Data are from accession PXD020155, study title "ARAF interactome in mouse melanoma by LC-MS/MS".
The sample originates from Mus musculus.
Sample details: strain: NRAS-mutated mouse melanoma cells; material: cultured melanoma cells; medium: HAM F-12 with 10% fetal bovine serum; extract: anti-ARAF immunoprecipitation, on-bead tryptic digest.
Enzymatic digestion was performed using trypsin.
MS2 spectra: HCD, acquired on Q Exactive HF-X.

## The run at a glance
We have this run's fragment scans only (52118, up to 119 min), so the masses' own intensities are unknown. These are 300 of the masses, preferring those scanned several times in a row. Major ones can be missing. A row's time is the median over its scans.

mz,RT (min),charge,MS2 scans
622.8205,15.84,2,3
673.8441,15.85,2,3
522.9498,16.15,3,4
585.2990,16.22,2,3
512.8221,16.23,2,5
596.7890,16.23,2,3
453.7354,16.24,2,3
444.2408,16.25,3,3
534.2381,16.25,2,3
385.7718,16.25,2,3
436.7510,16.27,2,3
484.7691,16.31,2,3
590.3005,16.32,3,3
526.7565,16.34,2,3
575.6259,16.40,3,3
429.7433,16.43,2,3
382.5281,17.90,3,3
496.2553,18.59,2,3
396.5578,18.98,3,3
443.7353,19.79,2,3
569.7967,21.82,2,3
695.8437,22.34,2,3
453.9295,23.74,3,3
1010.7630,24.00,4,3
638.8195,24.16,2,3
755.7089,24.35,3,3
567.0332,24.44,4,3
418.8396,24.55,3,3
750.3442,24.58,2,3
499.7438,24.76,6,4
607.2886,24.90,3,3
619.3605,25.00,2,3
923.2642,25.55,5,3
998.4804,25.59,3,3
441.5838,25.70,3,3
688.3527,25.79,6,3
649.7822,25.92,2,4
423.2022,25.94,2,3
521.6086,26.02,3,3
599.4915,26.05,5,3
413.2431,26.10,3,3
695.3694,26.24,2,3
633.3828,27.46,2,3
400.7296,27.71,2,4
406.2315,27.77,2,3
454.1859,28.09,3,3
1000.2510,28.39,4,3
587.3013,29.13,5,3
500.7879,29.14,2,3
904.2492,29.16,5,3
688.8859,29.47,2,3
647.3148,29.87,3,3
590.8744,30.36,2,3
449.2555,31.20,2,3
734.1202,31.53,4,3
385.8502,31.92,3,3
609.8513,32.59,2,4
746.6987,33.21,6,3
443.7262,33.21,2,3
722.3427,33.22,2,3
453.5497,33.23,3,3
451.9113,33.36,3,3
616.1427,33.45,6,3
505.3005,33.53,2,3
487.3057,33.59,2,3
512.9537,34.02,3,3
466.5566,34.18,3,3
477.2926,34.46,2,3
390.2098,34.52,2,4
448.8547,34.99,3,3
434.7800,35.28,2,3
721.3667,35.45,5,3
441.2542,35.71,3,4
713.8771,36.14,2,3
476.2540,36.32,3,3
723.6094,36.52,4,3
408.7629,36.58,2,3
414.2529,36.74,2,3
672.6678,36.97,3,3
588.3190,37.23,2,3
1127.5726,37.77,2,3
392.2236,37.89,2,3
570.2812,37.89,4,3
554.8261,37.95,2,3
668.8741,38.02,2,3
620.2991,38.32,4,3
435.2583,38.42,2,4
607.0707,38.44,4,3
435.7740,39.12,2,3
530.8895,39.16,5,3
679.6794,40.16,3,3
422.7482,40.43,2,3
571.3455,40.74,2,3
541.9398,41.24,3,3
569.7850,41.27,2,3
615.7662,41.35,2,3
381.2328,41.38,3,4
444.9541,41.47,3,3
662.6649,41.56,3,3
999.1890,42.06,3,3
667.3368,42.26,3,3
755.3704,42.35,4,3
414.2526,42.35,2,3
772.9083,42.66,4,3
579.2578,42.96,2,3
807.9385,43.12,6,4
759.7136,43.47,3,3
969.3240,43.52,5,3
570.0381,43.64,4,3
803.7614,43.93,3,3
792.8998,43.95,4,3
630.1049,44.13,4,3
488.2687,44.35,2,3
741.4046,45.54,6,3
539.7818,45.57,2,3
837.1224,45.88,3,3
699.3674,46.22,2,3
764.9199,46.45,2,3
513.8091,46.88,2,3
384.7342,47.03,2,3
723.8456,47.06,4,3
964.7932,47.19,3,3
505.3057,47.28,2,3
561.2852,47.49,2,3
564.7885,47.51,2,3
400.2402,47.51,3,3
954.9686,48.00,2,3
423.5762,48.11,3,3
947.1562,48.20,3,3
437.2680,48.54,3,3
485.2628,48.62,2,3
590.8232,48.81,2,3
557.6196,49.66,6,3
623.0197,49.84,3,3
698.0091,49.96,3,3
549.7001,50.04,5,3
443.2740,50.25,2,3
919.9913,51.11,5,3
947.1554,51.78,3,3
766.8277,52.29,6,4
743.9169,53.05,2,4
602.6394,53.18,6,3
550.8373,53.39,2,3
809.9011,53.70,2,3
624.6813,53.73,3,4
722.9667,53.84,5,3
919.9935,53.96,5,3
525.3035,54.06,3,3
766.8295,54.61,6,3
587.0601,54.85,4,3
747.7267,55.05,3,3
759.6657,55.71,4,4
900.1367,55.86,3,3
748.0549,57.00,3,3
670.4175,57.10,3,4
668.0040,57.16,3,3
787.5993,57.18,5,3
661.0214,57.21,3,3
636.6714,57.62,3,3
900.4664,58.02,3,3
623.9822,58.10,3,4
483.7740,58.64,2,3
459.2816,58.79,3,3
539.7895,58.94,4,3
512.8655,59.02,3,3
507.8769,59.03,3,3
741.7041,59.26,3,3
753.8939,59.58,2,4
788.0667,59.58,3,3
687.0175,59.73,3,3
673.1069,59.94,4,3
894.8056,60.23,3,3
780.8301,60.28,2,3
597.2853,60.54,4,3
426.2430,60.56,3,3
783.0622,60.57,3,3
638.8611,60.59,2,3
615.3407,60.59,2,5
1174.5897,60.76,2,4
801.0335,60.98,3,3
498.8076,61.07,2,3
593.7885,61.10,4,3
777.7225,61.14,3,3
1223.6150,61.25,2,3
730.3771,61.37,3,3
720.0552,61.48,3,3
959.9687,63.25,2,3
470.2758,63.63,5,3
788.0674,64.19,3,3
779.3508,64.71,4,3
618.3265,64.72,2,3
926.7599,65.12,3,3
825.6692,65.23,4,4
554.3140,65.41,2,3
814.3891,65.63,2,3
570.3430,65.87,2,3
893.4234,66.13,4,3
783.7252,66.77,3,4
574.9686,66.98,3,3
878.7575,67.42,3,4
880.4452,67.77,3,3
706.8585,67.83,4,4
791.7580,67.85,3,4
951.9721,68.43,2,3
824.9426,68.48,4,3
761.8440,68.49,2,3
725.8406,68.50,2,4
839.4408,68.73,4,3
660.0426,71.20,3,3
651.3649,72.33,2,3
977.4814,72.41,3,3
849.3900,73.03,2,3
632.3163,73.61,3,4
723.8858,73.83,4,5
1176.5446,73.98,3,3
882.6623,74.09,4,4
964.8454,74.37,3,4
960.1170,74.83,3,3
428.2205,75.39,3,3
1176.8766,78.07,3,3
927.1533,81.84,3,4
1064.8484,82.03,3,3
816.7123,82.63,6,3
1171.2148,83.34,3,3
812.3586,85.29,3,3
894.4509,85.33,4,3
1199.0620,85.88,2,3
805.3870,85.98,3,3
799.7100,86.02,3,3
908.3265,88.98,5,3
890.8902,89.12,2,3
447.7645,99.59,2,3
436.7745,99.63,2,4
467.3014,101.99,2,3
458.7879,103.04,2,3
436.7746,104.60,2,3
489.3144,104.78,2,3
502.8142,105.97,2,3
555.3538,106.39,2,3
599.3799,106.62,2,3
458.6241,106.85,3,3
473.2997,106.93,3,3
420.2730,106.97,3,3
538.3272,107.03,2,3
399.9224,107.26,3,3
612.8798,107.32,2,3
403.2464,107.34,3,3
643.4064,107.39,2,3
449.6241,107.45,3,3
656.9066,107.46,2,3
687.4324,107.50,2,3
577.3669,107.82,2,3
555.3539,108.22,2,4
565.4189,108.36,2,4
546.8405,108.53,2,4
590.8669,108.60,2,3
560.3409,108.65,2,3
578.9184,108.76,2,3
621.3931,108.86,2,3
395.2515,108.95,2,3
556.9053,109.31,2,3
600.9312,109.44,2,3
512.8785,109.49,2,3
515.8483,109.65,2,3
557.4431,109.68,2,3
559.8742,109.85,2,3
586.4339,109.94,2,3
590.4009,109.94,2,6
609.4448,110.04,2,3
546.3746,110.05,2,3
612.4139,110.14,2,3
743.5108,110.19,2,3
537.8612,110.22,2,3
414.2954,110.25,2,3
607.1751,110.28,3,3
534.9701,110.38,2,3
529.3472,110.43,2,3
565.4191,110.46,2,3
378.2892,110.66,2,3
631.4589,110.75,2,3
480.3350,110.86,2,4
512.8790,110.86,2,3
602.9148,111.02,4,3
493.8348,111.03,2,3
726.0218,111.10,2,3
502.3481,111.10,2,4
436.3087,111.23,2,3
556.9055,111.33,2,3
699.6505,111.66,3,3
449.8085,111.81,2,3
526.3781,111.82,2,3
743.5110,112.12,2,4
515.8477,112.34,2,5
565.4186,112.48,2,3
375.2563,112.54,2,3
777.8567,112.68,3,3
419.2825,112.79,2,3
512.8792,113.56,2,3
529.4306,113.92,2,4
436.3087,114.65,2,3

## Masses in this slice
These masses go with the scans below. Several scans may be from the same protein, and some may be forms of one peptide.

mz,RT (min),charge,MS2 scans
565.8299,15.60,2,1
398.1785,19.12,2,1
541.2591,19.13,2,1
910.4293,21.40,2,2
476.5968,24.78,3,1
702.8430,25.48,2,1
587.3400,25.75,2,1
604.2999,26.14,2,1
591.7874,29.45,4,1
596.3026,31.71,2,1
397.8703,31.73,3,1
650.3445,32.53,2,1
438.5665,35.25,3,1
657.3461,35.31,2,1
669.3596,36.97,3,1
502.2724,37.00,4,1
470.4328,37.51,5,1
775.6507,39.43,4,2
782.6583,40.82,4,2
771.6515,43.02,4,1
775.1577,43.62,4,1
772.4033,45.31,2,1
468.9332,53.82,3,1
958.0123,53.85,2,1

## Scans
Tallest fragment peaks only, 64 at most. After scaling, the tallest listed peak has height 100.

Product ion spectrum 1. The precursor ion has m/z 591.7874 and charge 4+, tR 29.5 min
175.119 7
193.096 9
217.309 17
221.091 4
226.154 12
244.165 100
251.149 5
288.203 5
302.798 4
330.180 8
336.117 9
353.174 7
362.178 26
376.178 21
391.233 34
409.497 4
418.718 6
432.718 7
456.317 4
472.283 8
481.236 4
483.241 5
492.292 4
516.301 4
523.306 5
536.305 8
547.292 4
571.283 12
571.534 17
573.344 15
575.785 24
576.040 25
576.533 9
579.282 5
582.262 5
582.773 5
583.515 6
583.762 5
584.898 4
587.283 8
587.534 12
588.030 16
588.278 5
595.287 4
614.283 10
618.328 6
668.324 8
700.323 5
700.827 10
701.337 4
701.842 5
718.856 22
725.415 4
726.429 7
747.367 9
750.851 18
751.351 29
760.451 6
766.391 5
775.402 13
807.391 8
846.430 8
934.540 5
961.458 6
Top candidate: EERQAHLTNQYM(ox)QRMASVR
Confidence: 0.65
Lower-ranked matches: EERQAHLTNQYMQRM(ox)ASVR (confidence 0.20)
Source protein: Polyadenylate-binding protein 1 (Pabpc1, P29341)
Ions assigned under the best match:
175.119: y1
579.282: y9++
700.323: y11++
750.851: y12++
807.391: y13++
614.283: b5
751.351: b6
376.178: b6++
432.718: b7++
483.241: b8++
718.856: y12-CH4SO++
846.430: b7-H2O
595.287: b10-H2O++
575.785: prec-CH4SO++++
587.283: prec-H2O++++
587.534: prec-NH3++++
576.040: prec-CH4SO++++ M+1

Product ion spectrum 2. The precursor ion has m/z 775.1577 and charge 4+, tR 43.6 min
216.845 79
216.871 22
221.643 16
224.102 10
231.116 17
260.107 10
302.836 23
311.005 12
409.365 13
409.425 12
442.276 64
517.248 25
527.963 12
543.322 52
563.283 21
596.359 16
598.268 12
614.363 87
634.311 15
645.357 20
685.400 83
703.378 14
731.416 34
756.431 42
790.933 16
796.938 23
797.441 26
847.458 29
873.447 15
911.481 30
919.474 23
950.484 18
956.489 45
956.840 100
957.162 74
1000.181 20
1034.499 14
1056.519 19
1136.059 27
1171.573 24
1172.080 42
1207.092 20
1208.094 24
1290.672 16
Top candidate: VMSTQRVANTSTQTMGPR(me)PAAAAAAATPAVR
Confidence: 0.35
Lower-ranked matches: another sequence or form (confidence 0.65)
Source protein: Polyadenylate-binding protein 1 (Pabpc1, P29341), if the peptide is right
Ions assigned:
442.276: y4
221.643: y4++
543.322: y5
614.363: y6
685.400: y7
756.431: y8
731.416: y16++
796.938: y17++
847.458: y18++
911.481: y19++
956.489: y29+++
1000.181: y30+++
231.116: b2
873.447: b8
1136.059: b22++
1171.573: b23++
1207.092: b24++
596.359: y6-H2O
1056.519: b20-NH3++
797.441: y17++ M+1
1172.080: b23++ M+1

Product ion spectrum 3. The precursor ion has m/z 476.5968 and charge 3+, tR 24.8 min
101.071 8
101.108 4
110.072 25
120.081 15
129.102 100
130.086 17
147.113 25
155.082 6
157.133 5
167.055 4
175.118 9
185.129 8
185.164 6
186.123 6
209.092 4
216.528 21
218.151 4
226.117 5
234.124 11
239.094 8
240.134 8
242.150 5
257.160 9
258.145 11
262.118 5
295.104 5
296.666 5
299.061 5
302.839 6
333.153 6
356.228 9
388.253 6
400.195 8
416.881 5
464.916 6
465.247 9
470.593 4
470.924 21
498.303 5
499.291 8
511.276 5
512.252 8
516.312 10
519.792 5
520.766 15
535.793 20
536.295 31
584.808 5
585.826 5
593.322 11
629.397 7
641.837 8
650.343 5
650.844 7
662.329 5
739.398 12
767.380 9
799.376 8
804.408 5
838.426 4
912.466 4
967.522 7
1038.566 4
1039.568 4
Top candidate: KNFASNHIQLQK
Confidence: 0.99
Source protein: Cytoplasmic polyadenylation element-binding protein 4 (Cpeb4, Q7TN98)
Ions assigned:
147.113: y1
388.253: y3
516.312: y4
629.397: y5
967.522: y8
1038.566: y9
519.792: y9++
593.322: y10++
650.343: y11++
662.329: b6
799.376: b7
400.195: b7++
912.466: b8
520.766: b9++
129.102: y1-H2O
130.086: y1-NH3
257.160: y2-H2O
258.145: y2-NH3
498.303: y4-H2O
499.291: y4-NH3
511.276: y9-NH3++
584.808: y10-NH3++
641.837: y11-NH3++
226.117: b2-NH3
512.252: b9-NH3++
101.108: a1
470.593: prec-H2O+++
470.924: prec-NH3+++
333.153: NFA internal
101.071: immonium Q
110.072: immonium H
120.081: immonium F
650.844: y11++ M+1
1039.568: y9 M+1

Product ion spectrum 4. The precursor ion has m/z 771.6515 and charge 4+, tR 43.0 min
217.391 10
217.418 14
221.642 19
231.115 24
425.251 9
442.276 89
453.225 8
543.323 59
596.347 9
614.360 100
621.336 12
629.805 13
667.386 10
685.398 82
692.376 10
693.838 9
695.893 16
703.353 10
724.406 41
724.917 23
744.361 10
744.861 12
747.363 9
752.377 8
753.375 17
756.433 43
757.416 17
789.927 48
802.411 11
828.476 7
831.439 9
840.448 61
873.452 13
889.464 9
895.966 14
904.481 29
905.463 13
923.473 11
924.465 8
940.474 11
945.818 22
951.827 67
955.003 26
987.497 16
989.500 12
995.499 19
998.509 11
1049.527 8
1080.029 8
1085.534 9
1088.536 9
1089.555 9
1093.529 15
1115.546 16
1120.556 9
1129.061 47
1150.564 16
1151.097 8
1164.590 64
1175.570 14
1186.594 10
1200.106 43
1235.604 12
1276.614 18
Top candidate: VMSTQRVANTSTQTMGPRPAAAAAAATPAVR
Confidence: 0.99
Source protein: Polyadenylate-binding protein 1 (Pabpc1, P29341)
Ions assigned:
442.276: y4
221.642: y4++
543.323: y5
614.360: y6
685.398: y7
756.433: y8
695.893: y15++
724.406: y16++
789.927: y17++
840.448: y18++
904.481: y19++
955.003: y20++
998.509: y21++
951.827: y29+++
995.499: y30+++
231.115: b2
703.353: b6
802.411: b7
873.452: b8
987.497: b9
1088.536: b10
1175.570: b11
1276.614: b12
753.375: b14++
1093.529: b21++
1129.061: b22++
1164.590: b23++
1200.106: b24++
1235.604: b25++
425.251: y4-NH3
596.347: y6-H2O
667.386: y7-H2O
831.439: y18-H2O++
895.966: y19-NH3++
989.500: y21-H2O++
629.805: b12-H2O++
693.838: b13-H2O++
744.361: b14-H2O++
744.861: b14-NH3++
1049.527: b20-NH3++
1120.556: b22-NH3++

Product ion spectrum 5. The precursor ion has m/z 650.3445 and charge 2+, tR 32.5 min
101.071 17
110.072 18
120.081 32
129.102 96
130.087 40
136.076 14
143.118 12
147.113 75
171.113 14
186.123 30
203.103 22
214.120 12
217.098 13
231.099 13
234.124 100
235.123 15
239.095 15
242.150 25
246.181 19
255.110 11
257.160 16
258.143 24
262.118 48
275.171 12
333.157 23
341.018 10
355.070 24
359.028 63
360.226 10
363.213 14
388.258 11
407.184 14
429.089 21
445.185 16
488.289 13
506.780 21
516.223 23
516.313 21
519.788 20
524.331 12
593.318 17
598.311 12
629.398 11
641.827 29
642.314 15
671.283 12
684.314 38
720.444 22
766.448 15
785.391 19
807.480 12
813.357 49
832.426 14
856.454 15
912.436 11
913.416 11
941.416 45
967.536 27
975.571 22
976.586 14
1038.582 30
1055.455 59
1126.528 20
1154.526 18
Compared with scan 3, the neutral mass is about 128.09 Da lighter. Recurring here: scan 3's y1, y3, y4, y5, y8, y9, y9++ and y10++. Shifted by that mass: that scan's b7 to 671.283 (b6 here).
Top candidate: NFASNHIQLQK
Confidence: 0.99
Source protein: Cytoplasmic polyadenylation element-binding protein 4 (Cpeb4, Q7TN98)
Ions assigned:
147.113: y1
275.171: y2
388.258: y3
516.313: y4
629.398: y5
766.448: y6
967.536: y8
1038.582: y9
519.788: y9++
593.318: y10++
262.118: b2
333.157: b3
671.283: b6
912.436: b8
129.102: y1-H2O
130.087: y1-NH3
257.160: y2-H2O
258.143: y2-NH3
516.223: b5-H2O
234.124: a2
641.827: prec-NH3++
101.071: immonium Q
110.072: immonium H
120.081: immonium F

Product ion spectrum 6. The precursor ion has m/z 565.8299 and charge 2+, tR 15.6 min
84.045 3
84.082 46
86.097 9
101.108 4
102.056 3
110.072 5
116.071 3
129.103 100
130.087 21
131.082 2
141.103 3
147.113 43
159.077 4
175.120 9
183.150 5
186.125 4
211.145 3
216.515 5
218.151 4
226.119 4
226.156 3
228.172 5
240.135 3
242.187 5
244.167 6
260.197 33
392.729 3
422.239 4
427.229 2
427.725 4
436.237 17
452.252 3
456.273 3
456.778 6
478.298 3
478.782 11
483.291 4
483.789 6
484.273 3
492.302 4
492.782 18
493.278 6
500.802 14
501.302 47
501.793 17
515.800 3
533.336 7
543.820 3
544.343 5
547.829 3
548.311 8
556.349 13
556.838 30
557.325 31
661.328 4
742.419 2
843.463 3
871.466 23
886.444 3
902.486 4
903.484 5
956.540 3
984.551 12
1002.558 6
Top candidate: KVERQTELK
Confidence: 0.99
Source protein: Polyadenylate-binding protein 1 (Pabpc1, P29341)
Ions assigned:
147.113: y1
260.197: y2
903.484: y7
452.252: y7++
1002.558: y8
501.793: y8++
228.172: b2
742.419: b6
871.466: b7
436.237: b7++
984.551: b8
492.782: b8++
129.103: y1-H2O
130.087: y1-NH3
242.187: y2-H2O
493.278: y8-NH3++
211.145: b2-NH3
427.229: b7-H2O++
427.725: b7-NH3++
484.273: b8-NH3++
101.108: a1
557.325: prec-NH3++
84.045: immonium E-H2O
84.082: immonium K-NH3
86.097: immonium L/I
102.056: immonium E

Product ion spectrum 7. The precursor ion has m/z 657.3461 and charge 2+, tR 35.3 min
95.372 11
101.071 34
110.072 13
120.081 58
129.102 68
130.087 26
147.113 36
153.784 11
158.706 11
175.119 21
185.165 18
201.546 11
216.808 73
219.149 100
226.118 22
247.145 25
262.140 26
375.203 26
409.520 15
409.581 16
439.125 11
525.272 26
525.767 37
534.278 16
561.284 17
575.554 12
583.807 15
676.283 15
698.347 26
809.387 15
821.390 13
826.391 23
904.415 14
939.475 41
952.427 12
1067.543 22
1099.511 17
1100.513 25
Top candidate: FVQLQHGEIDK
Confidence: 0.99
Source protein: Cytoplasmic polyadenylation element-binding protein 4 (Cpeb4, Q7TN98)
Ions assigned:
147.113: y1
262.140: y2
561.284: y5
698.347: y6
1067.543: y9
534.278: y9++
583.807: y10++
247.145: b2
375.203: b3
939.475: b8
129.102: y1-H2O
130.087: y1-NH3
809.387: y7-NH3
525.272: y9-H2O++
525.767: y9-NH3++
219.149: a2
101.071: immonium Q
110.072: immonium H
120.081: immonium F

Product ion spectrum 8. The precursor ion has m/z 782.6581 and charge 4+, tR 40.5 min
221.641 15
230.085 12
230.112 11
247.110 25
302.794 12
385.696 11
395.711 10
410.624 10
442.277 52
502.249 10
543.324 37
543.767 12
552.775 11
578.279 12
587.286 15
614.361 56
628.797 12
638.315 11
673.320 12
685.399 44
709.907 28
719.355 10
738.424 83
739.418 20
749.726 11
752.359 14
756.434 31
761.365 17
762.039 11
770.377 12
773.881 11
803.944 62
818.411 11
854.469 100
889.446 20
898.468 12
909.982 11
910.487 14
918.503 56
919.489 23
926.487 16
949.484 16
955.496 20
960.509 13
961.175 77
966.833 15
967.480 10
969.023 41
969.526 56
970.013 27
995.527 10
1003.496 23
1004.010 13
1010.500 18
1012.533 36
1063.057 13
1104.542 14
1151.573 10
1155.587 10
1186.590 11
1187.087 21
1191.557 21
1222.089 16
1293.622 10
Against scan 4, this peptide measures about 44.03 Da heavier. Recurring here: scan 4's y4, y4++, y5, y6, y7 and y8. Shifted by that mass, divided by the ion's charge: that scan's b23++ to 1186.590.
Top candidate: VM(ox)STQRVANTSTQTMGPR(me2)PAAAAAAATPAVR
Confidence: 0.80
Lower-ranked matches: another sequence or form (confidence 0.20)
Source protein: Polyadenylate-binding protein 1 (Pabpc1, P29341), if the peptide is right
Ions assigned:
442.277: y4
221.641: y4++
543.324: y5
614.361: y6
685.399: y7
756.434: y8
709.907: y15++
738.424: y16++
803.944: y17++
854.469: y18++
918.503: y19++
969.023: y20++
1012.533: y21++
1063.057: y22++
1155.587: y24++
898.468: y27+++
961.175: y29+++
247.110: b2
719.355: b6
818.411: b7
889.446: b8
1003.496: b9
502.249: b9++
1104.542: b10
552.775: b10++
1191.557: b11
761.365: b14++
1186.590: b23++
1222.089: b24++
739.418: y8-NH3
909.982: y19-NH3++
960.509: y20-NH3++
1004.010: y21-NH3++
543.767: b10-H2O++
587.286: b11-H2O++
752.359: b14-H2O++
230.112: TQ internal
910.487: y19-NH3++ M+1
969.526: y20++ M+1
1187.087: b23++ M+1

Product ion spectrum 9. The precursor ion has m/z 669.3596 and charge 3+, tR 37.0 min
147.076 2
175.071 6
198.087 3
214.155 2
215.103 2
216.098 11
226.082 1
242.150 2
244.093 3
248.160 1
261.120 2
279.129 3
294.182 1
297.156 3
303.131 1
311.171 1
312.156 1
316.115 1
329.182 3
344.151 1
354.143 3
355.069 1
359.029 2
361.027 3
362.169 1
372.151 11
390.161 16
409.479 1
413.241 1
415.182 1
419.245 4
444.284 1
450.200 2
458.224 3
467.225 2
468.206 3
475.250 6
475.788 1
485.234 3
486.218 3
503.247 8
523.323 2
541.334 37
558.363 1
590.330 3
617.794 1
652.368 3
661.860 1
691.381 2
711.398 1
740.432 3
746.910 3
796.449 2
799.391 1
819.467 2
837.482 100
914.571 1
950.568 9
Top candidate: VDEAVAVLQAHQAKEAAQK
Confidence: 0.90
Source protein: Polyadenylate-binding protein 1 (Pabpc1, P29341)
Ions assigned:
661.860: y12++
711.398: y13++
746.910: y14++
796.449: y15++
215.103: b2
344.151: b3
415.182: b4
329.182: y3-NH3

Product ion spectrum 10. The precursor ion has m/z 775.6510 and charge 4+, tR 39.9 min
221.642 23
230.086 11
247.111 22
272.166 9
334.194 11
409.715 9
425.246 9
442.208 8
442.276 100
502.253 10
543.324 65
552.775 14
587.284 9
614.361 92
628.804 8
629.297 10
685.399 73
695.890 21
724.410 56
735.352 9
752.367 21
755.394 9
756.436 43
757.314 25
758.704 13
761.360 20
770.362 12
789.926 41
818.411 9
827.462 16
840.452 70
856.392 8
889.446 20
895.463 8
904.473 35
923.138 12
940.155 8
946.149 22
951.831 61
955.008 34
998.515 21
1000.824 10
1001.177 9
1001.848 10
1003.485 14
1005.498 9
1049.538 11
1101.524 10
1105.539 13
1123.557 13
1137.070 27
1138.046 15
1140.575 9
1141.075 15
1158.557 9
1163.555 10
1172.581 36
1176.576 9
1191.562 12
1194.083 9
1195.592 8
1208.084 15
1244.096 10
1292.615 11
Relative to scan 4, this peptide measures about 16.00 Da heavier. The peaks in common include scan 4's y15++, y16++, y17++, y18++, y19++, y20++, y21++ and y29+++. Shifted by that mass: that scan's b2 to 247.111, b7 to 818.411, b8 to 889.446, b9 to 1003.485, b11 to 1191.562.
Top candidate: VM(ox)STQRVANTSTQTMGPRPAAAAAAATPAVR
Confidence: 0.99
Source protein: Polyadenylate-binding protein 1 (Pabpc1, P29341)
Ions assigned:
442.276: y4
221.642: y4++
543.324: y5
272.166: y5++
614.361: y6
685.399: y7
756.436: y8
827.462: y9
695.890: y15++
724.410: y16++
789.926: y17++
840.452: y18++
904.473: y19++
955.008: y20++
998.515: y21++
951.831: y29+++
1000.824: y30+++
247.111: b2
818.411: b7
409.715: b7++
889.446: b8
1003.485: b9
502.253: b9++
552.775: b10++
1191.562: b11
1292.615: b12
761.360: b14++
1101.524: b21++
1137.070: b22++
1172.581: b23++
1208.084: b24++
425.246: y4-NH3
334.194: y7-H2O++
895.463: y19-H2O++
587.284: b11-H2O++
752.367: b14-H2O++
1163.555: b23-H2O++

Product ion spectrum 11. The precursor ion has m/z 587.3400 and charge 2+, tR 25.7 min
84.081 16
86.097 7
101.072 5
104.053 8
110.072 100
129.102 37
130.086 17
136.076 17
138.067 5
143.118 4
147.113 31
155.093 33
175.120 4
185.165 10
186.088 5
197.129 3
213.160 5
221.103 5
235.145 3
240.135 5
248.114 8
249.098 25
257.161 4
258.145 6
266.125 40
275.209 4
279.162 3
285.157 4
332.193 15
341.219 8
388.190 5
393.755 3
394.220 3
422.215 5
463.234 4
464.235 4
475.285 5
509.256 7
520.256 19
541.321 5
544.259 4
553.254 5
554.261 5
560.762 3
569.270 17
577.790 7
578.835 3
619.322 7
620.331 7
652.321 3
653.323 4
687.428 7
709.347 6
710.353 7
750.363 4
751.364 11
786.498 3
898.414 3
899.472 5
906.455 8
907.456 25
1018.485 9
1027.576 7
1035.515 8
Top candidate: (pyro)-QIYVGRAQKK
Confidence: 0.99
Source protein: Polyadenylate-binding protein 1 (Pabpc1, P29341)
Ions assigned:
147.113: y1
275.209: y2
687.428: y6
786.498: y7
393.755: y7++
475.285: y8++
388.190: b3
899.472: b8
1027.576: b9
129.102: y1-H2O
130.086: y1-NH3
197.129: a2
578.835: prec-NH3++
84.081: immonium K-NH3
86.097: immonium L/I
101.072: immonium Q
136.076: immonium Y

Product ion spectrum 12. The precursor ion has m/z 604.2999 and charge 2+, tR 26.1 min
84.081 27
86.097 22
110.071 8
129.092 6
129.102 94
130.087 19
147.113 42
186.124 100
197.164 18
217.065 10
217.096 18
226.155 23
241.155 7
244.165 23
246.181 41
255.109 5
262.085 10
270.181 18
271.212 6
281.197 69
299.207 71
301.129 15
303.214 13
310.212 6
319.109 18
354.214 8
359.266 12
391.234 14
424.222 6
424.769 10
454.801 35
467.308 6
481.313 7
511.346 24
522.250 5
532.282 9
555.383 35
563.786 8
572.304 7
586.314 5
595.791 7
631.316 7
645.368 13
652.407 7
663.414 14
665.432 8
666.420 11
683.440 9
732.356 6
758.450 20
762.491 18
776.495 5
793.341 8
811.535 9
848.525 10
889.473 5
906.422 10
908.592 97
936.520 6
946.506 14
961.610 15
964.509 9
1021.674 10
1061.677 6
Top candidate: M(ox)NGMLLNDRK
Confidence: 0.99
Source protein: Polyadenylate-binding protein 1 (Pabpc1, P29341) (or a close relative)
Ions assigned:
147.113: y1
303.214: y2
532.282: y4
645.368: y5
758.450: y6
946.506: y8
262.085: b2
319.109: b3
129.102: y1-H2O
130.087: y1-NH3
255.109: b3-CH4SO
572.304: prec-CH4SO++
595.791: prec-NH3++
84.081: immonium K-NH3
86.097: immonium L/I
Probably co-isolated: GKLPKQPVIVK, 2+, precursor 603.90. Ions: b2 186.124, y2 246.181, b3 299.207, y3 359.266, y5 555.383, y6 683.440, y7 811.535, y8 908.592, y9 1021.674

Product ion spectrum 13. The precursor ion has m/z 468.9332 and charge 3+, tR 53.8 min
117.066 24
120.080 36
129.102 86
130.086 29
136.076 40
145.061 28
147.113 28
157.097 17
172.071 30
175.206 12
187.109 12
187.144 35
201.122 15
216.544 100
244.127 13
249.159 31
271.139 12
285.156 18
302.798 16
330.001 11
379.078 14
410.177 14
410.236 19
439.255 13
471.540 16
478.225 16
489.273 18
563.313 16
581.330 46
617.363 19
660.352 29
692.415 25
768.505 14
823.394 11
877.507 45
Top candidate: SGVGNIFIKNLDK
Confidence: 0.99
Source protein: Polyadenylate-binding protein 1 (Pabpc1, P29341)
Ions assigned:
147.113: y1
489.273: y4
617.363: y5
877.507: y7
439.255: y7++
581.330: y10++
145.061: b2
244.127: b3
129.102: y1-H2O
130.086: y1-NH3
117.066: a2
271.139: VGN internal
285.156: GNI internal
120.080: immonium F

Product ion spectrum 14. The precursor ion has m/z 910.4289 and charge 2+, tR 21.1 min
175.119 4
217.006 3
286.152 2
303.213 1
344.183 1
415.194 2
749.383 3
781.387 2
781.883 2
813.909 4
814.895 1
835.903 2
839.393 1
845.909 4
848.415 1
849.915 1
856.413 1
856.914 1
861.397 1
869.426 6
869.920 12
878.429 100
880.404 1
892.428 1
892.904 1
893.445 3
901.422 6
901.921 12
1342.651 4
Top candidate: EERQAHLTNQYM(ox)QR
Confidence: 0.90
Source protein: Polyadenylate-binding protein 1 (Pabpc1, P29341)
Ions assigned:
175.119: y1
781.387: y12++
845.909: y13++
415.194: b3
286.152: y2-NH3
892.428: y7-CH4SO
749.383: y12-CH4SO++
813.909: y13-CH4SO++
878.429: prec-CH4SO++
901.422: prec-H2O++
901.921: prec-NH3++
781.883: y12++ M+1

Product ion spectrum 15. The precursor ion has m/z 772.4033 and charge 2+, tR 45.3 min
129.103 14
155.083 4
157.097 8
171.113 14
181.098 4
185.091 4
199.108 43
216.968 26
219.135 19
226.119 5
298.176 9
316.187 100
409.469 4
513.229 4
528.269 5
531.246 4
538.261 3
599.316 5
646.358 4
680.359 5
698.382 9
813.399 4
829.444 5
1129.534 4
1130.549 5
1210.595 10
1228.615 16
Top candidate: EAAQKAVN(deam)SATGVPTV
Confidence: 0.90
Source protein: Polyadenylate-binding protein 1 (Pabpc1, P29341)
Ions assigned:
219.135: y2
316.187: y3
528.269: b5
599.316: b6
698.382: b7
813.399: b8
1129.534: b12
1228.615: b13
298.176: y3-H2O
1210.595: b13-H2O
129.103: GV-CO internal
157.097: GV internal
171.113: AV internal
181.098: PT-H2O internal
199.108: PT internal

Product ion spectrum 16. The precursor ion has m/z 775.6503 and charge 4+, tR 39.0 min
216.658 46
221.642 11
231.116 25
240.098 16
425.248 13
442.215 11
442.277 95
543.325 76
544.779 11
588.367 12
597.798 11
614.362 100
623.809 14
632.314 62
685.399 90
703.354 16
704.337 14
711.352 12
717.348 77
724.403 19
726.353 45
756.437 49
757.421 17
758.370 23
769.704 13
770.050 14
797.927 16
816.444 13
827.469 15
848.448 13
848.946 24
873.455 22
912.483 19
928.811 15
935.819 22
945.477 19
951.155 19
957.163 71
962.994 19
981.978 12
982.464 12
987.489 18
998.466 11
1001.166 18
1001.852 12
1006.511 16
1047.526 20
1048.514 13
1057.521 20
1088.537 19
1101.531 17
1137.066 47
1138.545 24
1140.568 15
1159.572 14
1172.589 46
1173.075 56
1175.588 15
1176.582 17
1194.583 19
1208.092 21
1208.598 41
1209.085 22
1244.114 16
The same precursor as scan 10. A modification may sit on another residue here, which would move the fragments between the two sites. Shared peaks include that scan's y4, y4++, y5, y6, y7, y8, y9 and y16++.
Top candidate: VMSTQRVANTSTQTM(ox)GPRPAAAAAAATPAVR
Confidence: 0.99
Source protein: Polyadenylate-binding protein 1 (Pabpc1, P29341)
Ions assigned:
442.277: y4
221.642: y4++
543.325: y5
614.362: y6
685.399: y7
756.437: y8
827.469: y9
724.403: y16++
797.927: y17++
848.448: y18++
912.483: y19++
962.994: y20++
1006.511: y21++
957.163: y29+++
231.116: b2
703.354: b6
873.455: b8
987.489: b9
1088.537: b10
544.779: b10++
1175.588: b11
981.978: b18++
1101.531: b21++
1137.066: b22++
758.370: b22+++
1172.589: b23++
1208.092: b24++
425.248: y4-NH3
1048.514: y22-NH3++
1140.568: y24-H2O++
1057.521: b20-NH3++
848.946: y18++ M+1
1176.582: b11 M+1
1208.598: b24++ M+1

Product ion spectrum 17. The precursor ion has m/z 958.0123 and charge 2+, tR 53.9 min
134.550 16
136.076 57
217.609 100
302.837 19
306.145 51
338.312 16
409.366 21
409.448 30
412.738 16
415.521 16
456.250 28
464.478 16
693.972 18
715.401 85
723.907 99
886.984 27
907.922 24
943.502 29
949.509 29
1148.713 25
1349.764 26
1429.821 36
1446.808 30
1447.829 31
Top candidate: AAYYPPSQIAQLRPSPR
Confidence: 0.90
Source protein: Polyadenylate-binding protein 1 (Pabpc1, P29341)
Ions assigned:
456.250: y4
1349.764: y12
1446.808: y13
723.907: y13++
886.984: y15++
306.145: b3
715.401: y13-NH3++
949.509: prec-NH3++
136.076: immonium Y

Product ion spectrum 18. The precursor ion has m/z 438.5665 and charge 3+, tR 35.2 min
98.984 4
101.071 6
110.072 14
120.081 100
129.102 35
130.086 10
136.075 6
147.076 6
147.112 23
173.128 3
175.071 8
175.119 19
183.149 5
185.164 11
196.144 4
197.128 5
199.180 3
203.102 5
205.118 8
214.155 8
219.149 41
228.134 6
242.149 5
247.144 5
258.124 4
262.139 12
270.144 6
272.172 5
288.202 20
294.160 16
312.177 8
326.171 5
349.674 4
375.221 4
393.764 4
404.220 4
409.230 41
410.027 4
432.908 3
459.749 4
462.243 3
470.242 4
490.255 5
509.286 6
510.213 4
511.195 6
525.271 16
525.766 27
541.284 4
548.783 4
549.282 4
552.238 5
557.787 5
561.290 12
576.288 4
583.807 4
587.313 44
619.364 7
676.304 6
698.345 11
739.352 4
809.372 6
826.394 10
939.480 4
The same neutral mass as scan 7, in a different charge state and at about the same time. The peaks in common include scan 7's b2, b8, y1, y2, y5, y6 and y10++.
Top candidate: FVQLQHGEIDK
Confidence: 0.99
Source protein: Cytoplasmic polyadenylation element-binding protein 4 (Cpeb4, Q7TN98)
Ions assigned:
147.112: y1
262.139: y2
375.221: y3
561.290: y5
698.345: y6
349.674: y6++
826.394: y7
583.807: y10++
247.144: b2
939.480: b8
470.242: b8++
129.102: y1-H2O
130.086: y1-NH3
809.372: y7-NH3
525.271: y9-H2O++
525.766: y9-NH3++
219.149: a2
214.155: QL-CO internal
228.134: VQ internal
242.149: QL internal
101.071: immonium Q
110.072: immonium H
120.081: immonium F

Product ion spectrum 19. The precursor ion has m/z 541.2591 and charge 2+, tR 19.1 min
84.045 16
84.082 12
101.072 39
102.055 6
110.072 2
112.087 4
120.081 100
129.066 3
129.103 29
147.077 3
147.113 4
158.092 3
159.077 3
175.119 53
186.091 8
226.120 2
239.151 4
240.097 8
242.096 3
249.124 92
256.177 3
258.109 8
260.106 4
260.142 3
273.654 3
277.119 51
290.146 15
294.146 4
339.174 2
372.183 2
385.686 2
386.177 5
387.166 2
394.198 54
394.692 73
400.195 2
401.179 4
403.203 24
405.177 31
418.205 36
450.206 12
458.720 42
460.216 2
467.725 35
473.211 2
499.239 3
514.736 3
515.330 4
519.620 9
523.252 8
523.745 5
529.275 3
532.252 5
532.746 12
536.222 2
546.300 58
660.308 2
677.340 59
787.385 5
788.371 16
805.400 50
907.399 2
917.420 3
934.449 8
Top candidate: FEQMKQDR
Confidence: 0.99
Source protein: Polyadenylate-binding protein 1 (Pabpc1, P29341)
Ions assigned:
175.119: y1
290.146: y2
418.205: y3
546.300: y4
273.654: y4++
677.340: y5
339.174: y5++
805.400: y6
403.203: y6++
934.449: y7
467.725: y7++
277.119: b2
405.177: b3
536.222: b4
907.399: b7
158.092: y1-NH3
400.195: y3-H2O
401.179: y3-NH3
529.275: y4-NH3
660.308: y5-NH3
787.385: y6-H2O
788.371: y6-NH3
394.198: y6-H2O++
394.692: y6-NH3++
917.420: y7-NH3
458.720: y7-H2O++
387.166: b3-H2O
249.124: a2
532.252: prec-H2O++
532.746: prec-NH3++
240.097: EQ-H2O internal
258.109: EQ internal
260.106: QM internal
260.142: MK internal
84.045: immonium E-H2O
84.082: immonium K-NH3
101.072: immonium Q
102.055: immonium E
112.087: immonium R-NH3
120.081: immonium F

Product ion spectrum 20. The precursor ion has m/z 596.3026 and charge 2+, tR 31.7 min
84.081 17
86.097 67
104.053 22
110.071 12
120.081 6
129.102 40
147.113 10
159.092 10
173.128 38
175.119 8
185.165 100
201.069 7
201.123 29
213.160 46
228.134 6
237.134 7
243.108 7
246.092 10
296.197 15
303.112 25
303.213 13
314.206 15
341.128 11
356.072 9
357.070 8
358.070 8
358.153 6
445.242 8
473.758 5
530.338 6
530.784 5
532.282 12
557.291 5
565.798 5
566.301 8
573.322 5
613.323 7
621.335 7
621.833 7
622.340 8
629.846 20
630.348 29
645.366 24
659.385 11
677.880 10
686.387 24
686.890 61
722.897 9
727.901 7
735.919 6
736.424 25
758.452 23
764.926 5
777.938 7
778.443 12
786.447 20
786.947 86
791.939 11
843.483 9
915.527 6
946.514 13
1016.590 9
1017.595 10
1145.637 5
Relative to scan 12, the neutral mass is about 15.99 Da lighter. Recurring here: that scan's y1, y2, y4, y5, y6 and y8. Shifted by that mass: scan 12's b2 to 246.092, b3 to 303.112.
Top candidate: MNGMLLNDRK
Confidence: 0.99
Source protein: Polyadenylate-binding protein 1 (Pabpc1, P29341) (or a close relative)
Ions assigned:
147.113: y1
303.213: y2
532.282: y4
645.366: y5
758.452: y6
445.242: y7++
946.514: y8
473.758: y8++
530.784: y9++
246.092: b2
303.112: b3
129.102: y1-H2O
84.081: immonium K-NH3
86.097: immonium L/I
104.053: immonium M
Probably co-isolated: VLTVINQTQKENLRK, 3+, precursor 595.35. Ions: b2 213.160, b3 314.206, y4 530.338, y5 659.385, y8 1016.590

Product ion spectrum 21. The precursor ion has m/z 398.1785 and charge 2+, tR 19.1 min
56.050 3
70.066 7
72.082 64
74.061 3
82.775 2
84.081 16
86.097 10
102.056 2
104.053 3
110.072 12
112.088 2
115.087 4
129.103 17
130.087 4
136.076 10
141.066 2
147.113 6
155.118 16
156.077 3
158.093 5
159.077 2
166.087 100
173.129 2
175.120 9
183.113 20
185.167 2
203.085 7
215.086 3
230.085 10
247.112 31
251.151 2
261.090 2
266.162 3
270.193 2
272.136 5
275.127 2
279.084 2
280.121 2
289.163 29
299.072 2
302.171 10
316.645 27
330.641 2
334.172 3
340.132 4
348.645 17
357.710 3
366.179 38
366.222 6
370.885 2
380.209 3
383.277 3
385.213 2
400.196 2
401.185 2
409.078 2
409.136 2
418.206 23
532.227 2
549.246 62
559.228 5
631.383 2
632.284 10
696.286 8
Top candidate: VM(ox)MEGGR
Confidence: 0.99
Source protein: Polyadenylate-binding protein 1 (Pabpc1, P29341)
Ions assigned:
175.120: y1
289.163: y3
418.206: y4
549.246: y5
275.127: y5++
696.286: y6
348.645: y6++
247.112: b2
158.093: y1-NH3
272.136: y3-NH3
400.196: y4-H2O
632.284: y6-CH4SO
316.645: y6-CH4SO++
340.132: y6-NH3++
183.113: b2-CH4SO
366.179: prec-CH4SO++
261.090: ME internal
279.084: M(ox)M internal
72.082: immonium V
102.056: immonium E
104.053: immonium M
112.088: immonium R-NH3

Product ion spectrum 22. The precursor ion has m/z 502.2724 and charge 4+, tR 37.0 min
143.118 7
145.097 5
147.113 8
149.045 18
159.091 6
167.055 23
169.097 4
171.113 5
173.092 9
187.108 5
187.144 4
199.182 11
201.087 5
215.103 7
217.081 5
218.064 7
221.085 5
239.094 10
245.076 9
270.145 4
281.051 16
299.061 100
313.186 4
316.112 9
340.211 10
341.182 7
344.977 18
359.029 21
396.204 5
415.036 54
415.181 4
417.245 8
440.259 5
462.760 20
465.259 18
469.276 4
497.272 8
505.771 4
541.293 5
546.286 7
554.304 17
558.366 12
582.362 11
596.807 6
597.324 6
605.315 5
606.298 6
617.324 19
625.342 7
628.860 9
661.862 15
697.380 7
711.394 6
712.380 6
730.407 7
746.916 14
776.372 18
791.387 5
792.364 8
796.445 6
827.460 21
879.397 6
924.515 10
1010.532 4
The same neutral mass as scan 9, in a different charge state and at about the same time. Shared peaks include scan 9's b2, b4, y12++, y13++, y14++ and y15++.
Top candidate: VDEAVAVLQAHQAKEAAQK
Confidence: 0.98
Source protein: Polyadenylate-binding protein 1 (Pabpc1, P29341)
Ions assigned:
147.113: y1
417.245: y4
546.286: y5
1010.532: y9
505.771: y9++
541.293: y10++
605.315: y11++
661.862: y12++
711.394: y13++
746.916: y14++
796.445: y15++
215.103: b2
415.181: b4
596.807: y11-NH3++
187.108: a2

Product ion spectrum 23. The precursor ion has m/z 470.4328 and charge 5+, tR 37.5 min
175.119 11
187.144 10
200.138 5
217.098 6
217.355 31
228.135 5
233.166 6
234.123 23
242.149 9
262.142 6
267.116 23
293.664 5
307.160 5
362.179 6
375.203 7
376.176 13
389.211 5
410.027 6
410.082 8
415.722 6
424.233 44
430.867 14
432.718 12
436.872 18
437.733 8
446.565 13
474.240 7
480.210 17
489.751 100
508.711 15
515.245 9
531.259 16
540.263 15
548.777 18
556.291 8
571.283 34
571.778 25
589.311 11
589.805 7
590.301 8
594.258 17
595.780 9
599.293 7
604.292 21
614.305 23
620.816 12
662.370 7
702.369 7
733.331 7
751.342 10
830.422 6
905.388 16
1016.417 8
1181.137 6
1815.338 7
Top candidate: EERQAHLTNQYMQRMASVR
Confidence: 0.90
Source protein: Polyadenylate-binding protein 1 (Pabpc1, P29341)
Ions assigned:
175.119: y1
424.233: y7++
489.751: y8++
571.283: y9++
751.342: b6
376.176: b6++
432.718: b7++
540.263: b9++
604.292: b10++
702.369: y6-NH3
830.422: y7-NH3
415.722: y7-NH3++
733.331: b6-H2O
474.240: b8-H2O++
531.259: b9-H2O++
595.780: b10-NH3++

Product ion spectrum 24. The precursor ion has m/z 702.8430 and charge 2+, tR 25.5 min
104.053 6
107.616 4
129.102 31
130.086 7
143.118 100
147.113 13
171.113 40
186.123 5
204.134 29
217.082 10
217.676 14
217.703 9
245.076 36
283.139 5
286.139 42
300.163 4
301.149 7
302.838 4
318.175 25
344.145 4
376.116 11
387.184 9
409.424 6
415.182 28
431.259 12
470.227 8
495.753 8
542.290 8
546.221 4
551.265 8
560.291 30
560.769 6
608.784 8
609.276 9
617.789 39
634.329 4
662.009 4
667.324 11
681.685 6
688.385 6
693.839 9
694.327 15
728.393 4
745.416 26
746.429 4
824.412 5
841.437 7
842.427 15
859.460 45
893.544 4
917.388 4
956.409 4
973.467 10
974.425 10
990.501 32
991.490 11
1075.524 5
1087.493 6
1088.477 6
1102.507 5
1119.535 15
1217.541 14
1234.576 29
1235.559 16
Top candidate: AVDEMNGKELNGK
Confidence: 0.99
Source protein: Polyadenylate-binding protein 1 (Pabpc1, P29341)
Ions assigned:
147.113: y1
204.134: y2
318.175: y3
431.259: y4
745.416: y7
859.460: y8
990.501: y9
495.753: y9++
1119.535: y10
1234.576: y11
617.789: y11++
667.324: y12++
171.113: b2
286.139: b3
415.182: b4
546.221: b5
974.425: b9
1087.493: b10
129.102: y1-H2O
130.086: y1-NH3
186.123: y2-H2O
301.149: y3-NH3
542.290: y5-H2O
728.393: y7-NH3
842.427: y8-NH3
973.467: y9-NH3
1102.507: y10-NH3
551.265: y10-H2O++
1217.541: y11-NH3
608.784: y11-H2O++
609.276: y11-NH3++
956.409: b9-H2O
143.118: a2
387.184: a4
693.839: prec-H2O++
694.327: prec-NH3++
217.082: DE-CO internal
245.076: DE internal
344.145: VDE internal
376.116: DEM internal
104.053: immonium M

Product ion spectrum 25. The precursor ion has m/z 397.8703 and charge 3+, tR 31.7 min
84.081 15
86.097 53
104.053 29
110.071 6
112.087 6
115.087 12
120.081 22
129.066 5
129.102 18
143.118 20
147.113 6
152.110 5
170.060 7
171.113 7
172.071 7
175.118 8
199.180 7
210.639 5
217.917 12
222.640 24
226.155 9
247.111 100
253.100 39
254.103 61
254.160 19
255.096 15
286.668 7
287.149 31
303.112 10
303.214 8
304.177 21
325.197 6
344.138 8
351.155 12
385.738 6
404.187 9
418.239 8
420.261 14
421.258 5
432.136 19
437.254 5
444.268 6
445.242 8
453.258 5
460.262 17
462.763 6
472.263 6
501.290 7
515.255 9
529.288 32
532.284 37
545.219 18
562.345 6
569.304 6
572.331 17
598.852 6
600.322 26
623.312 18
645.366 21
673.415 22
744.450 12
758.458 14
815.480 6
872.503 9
Same neutral mass as scan 20, in a different charge state and at about the same time. Recurring here: scan 20's b3, y1, y2, y4, y5, y6 and y7++.
Top candidate: MNGMLLNDRK
Confidence: 0.99
Source protein: Polyadenylate-binding protein 1 (Pabpc1, P29341) (or a close relative)
Ions assigned:
147.113: y1
303.214: y2
152.110: y2++
418.239: y3
532.284: y4
645.366: y5
758.458: y6
445.242: y7++
303.112: b3
129.102: y1-H2O
515.255: y4-NH3
84.081: immonium K-NH3
86.097: immonium L/I
104.053: immonium M
112.087: immonium R-NH3

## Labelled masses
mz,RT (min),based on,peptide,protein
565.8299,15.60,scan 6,KVERQTELK,Pabpc1
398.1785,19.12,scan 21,VM(ox)MEGGR,Pabpc1
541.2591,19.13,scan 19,FEQMKQDR,Pabpc1
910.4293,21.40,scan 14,EERQAHLTNQYM(ox)QR,Pabpc1
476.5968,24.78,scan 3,KNFASNHIQLQK,Cpeb4
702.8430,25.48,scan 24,AVDEMNGKELNGK,Pabpc1
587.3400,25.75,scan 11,(pyro)-QIYVGRAQKK,Pabpc1
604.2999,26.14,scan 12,M(ox)NGMLLNDRK,Pabpc1 (or a close relative)
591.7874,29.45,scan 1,EERQAHLTNQYM(ox)QRMASVR (site uncertain),Pabpc1
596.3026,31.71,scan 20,MNGMLLNDRK,Pabpc1 (or a close relative)
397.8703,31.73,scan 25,MNGMLLNDRK,Pabpc1 (or a close relative)
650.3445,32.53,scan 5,NFASNHIQLQK,Cpeb4
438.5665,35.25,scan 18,FVQLQHGEIDK,Cpeb4
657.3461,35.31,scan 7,FVQLQHGEIDK,Cpeb4
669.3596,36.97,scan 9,VDEAVAVLQAHQAKEAAQK,Pabpc1
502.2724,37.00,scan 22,VDEAVAVLQAHQAKEAAQK,Pabpc1
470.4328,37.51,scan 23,EERQAHLTNQYMQRMASVR,Pabpc1
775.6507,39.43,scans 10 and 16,VM(ox)STQRVANTSTQTMGPRPAAAAAAATPAVR,Pabpc1
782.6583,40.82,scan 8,VM(ox)STQRVANTSTQTMGPR(me2)PAAAAAAATPAVR (uncertain),"Pabpc1, if the peptide is right"
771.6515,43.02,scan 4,VMSTQRVANTSTQTMGPRPAAAAAAATPAVR,Pabpc1
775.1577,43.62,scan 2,VMSTQRVANTSTQTMGPR(me)PAAAAAAATPAVR (only a guess),"Pabpc1, if the peptide is right"
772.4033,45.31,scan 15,EAAQKAVN(deam)SATGVPTV,Pabpc1
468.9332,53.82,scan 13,SGVGNIFIKNLDK,Pabpc1
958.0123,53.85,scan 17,AAYYPPSQIAQLRPSPR,Pabpc1

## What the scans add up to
- Scans 1, 4, 6, 9, 10, 11, 12, 13, 14, 15, 16, 17, 19, 20, 21, 22, 23, 24 and 25: 13 peptides of Polyadenylate-binding protein 1 (Pabpc1, P29341). These scans cover residues 96-108, 158-167, 247-277, 280-287, 325-331, 372-390, 420-436, 476-506 and 607-636 of its 636 residues. 1 of the peptides could also come from a close relative. Scans 2 and 8 may belong here too.
- Scans 3, 5, 7 and 18: 3 peptides of Cytoplasmic polyadenylation element-binding protein 4 (Cpeb4, Q7TN98). These scans cover residues 336-347 and 643-653 of its 729 residues.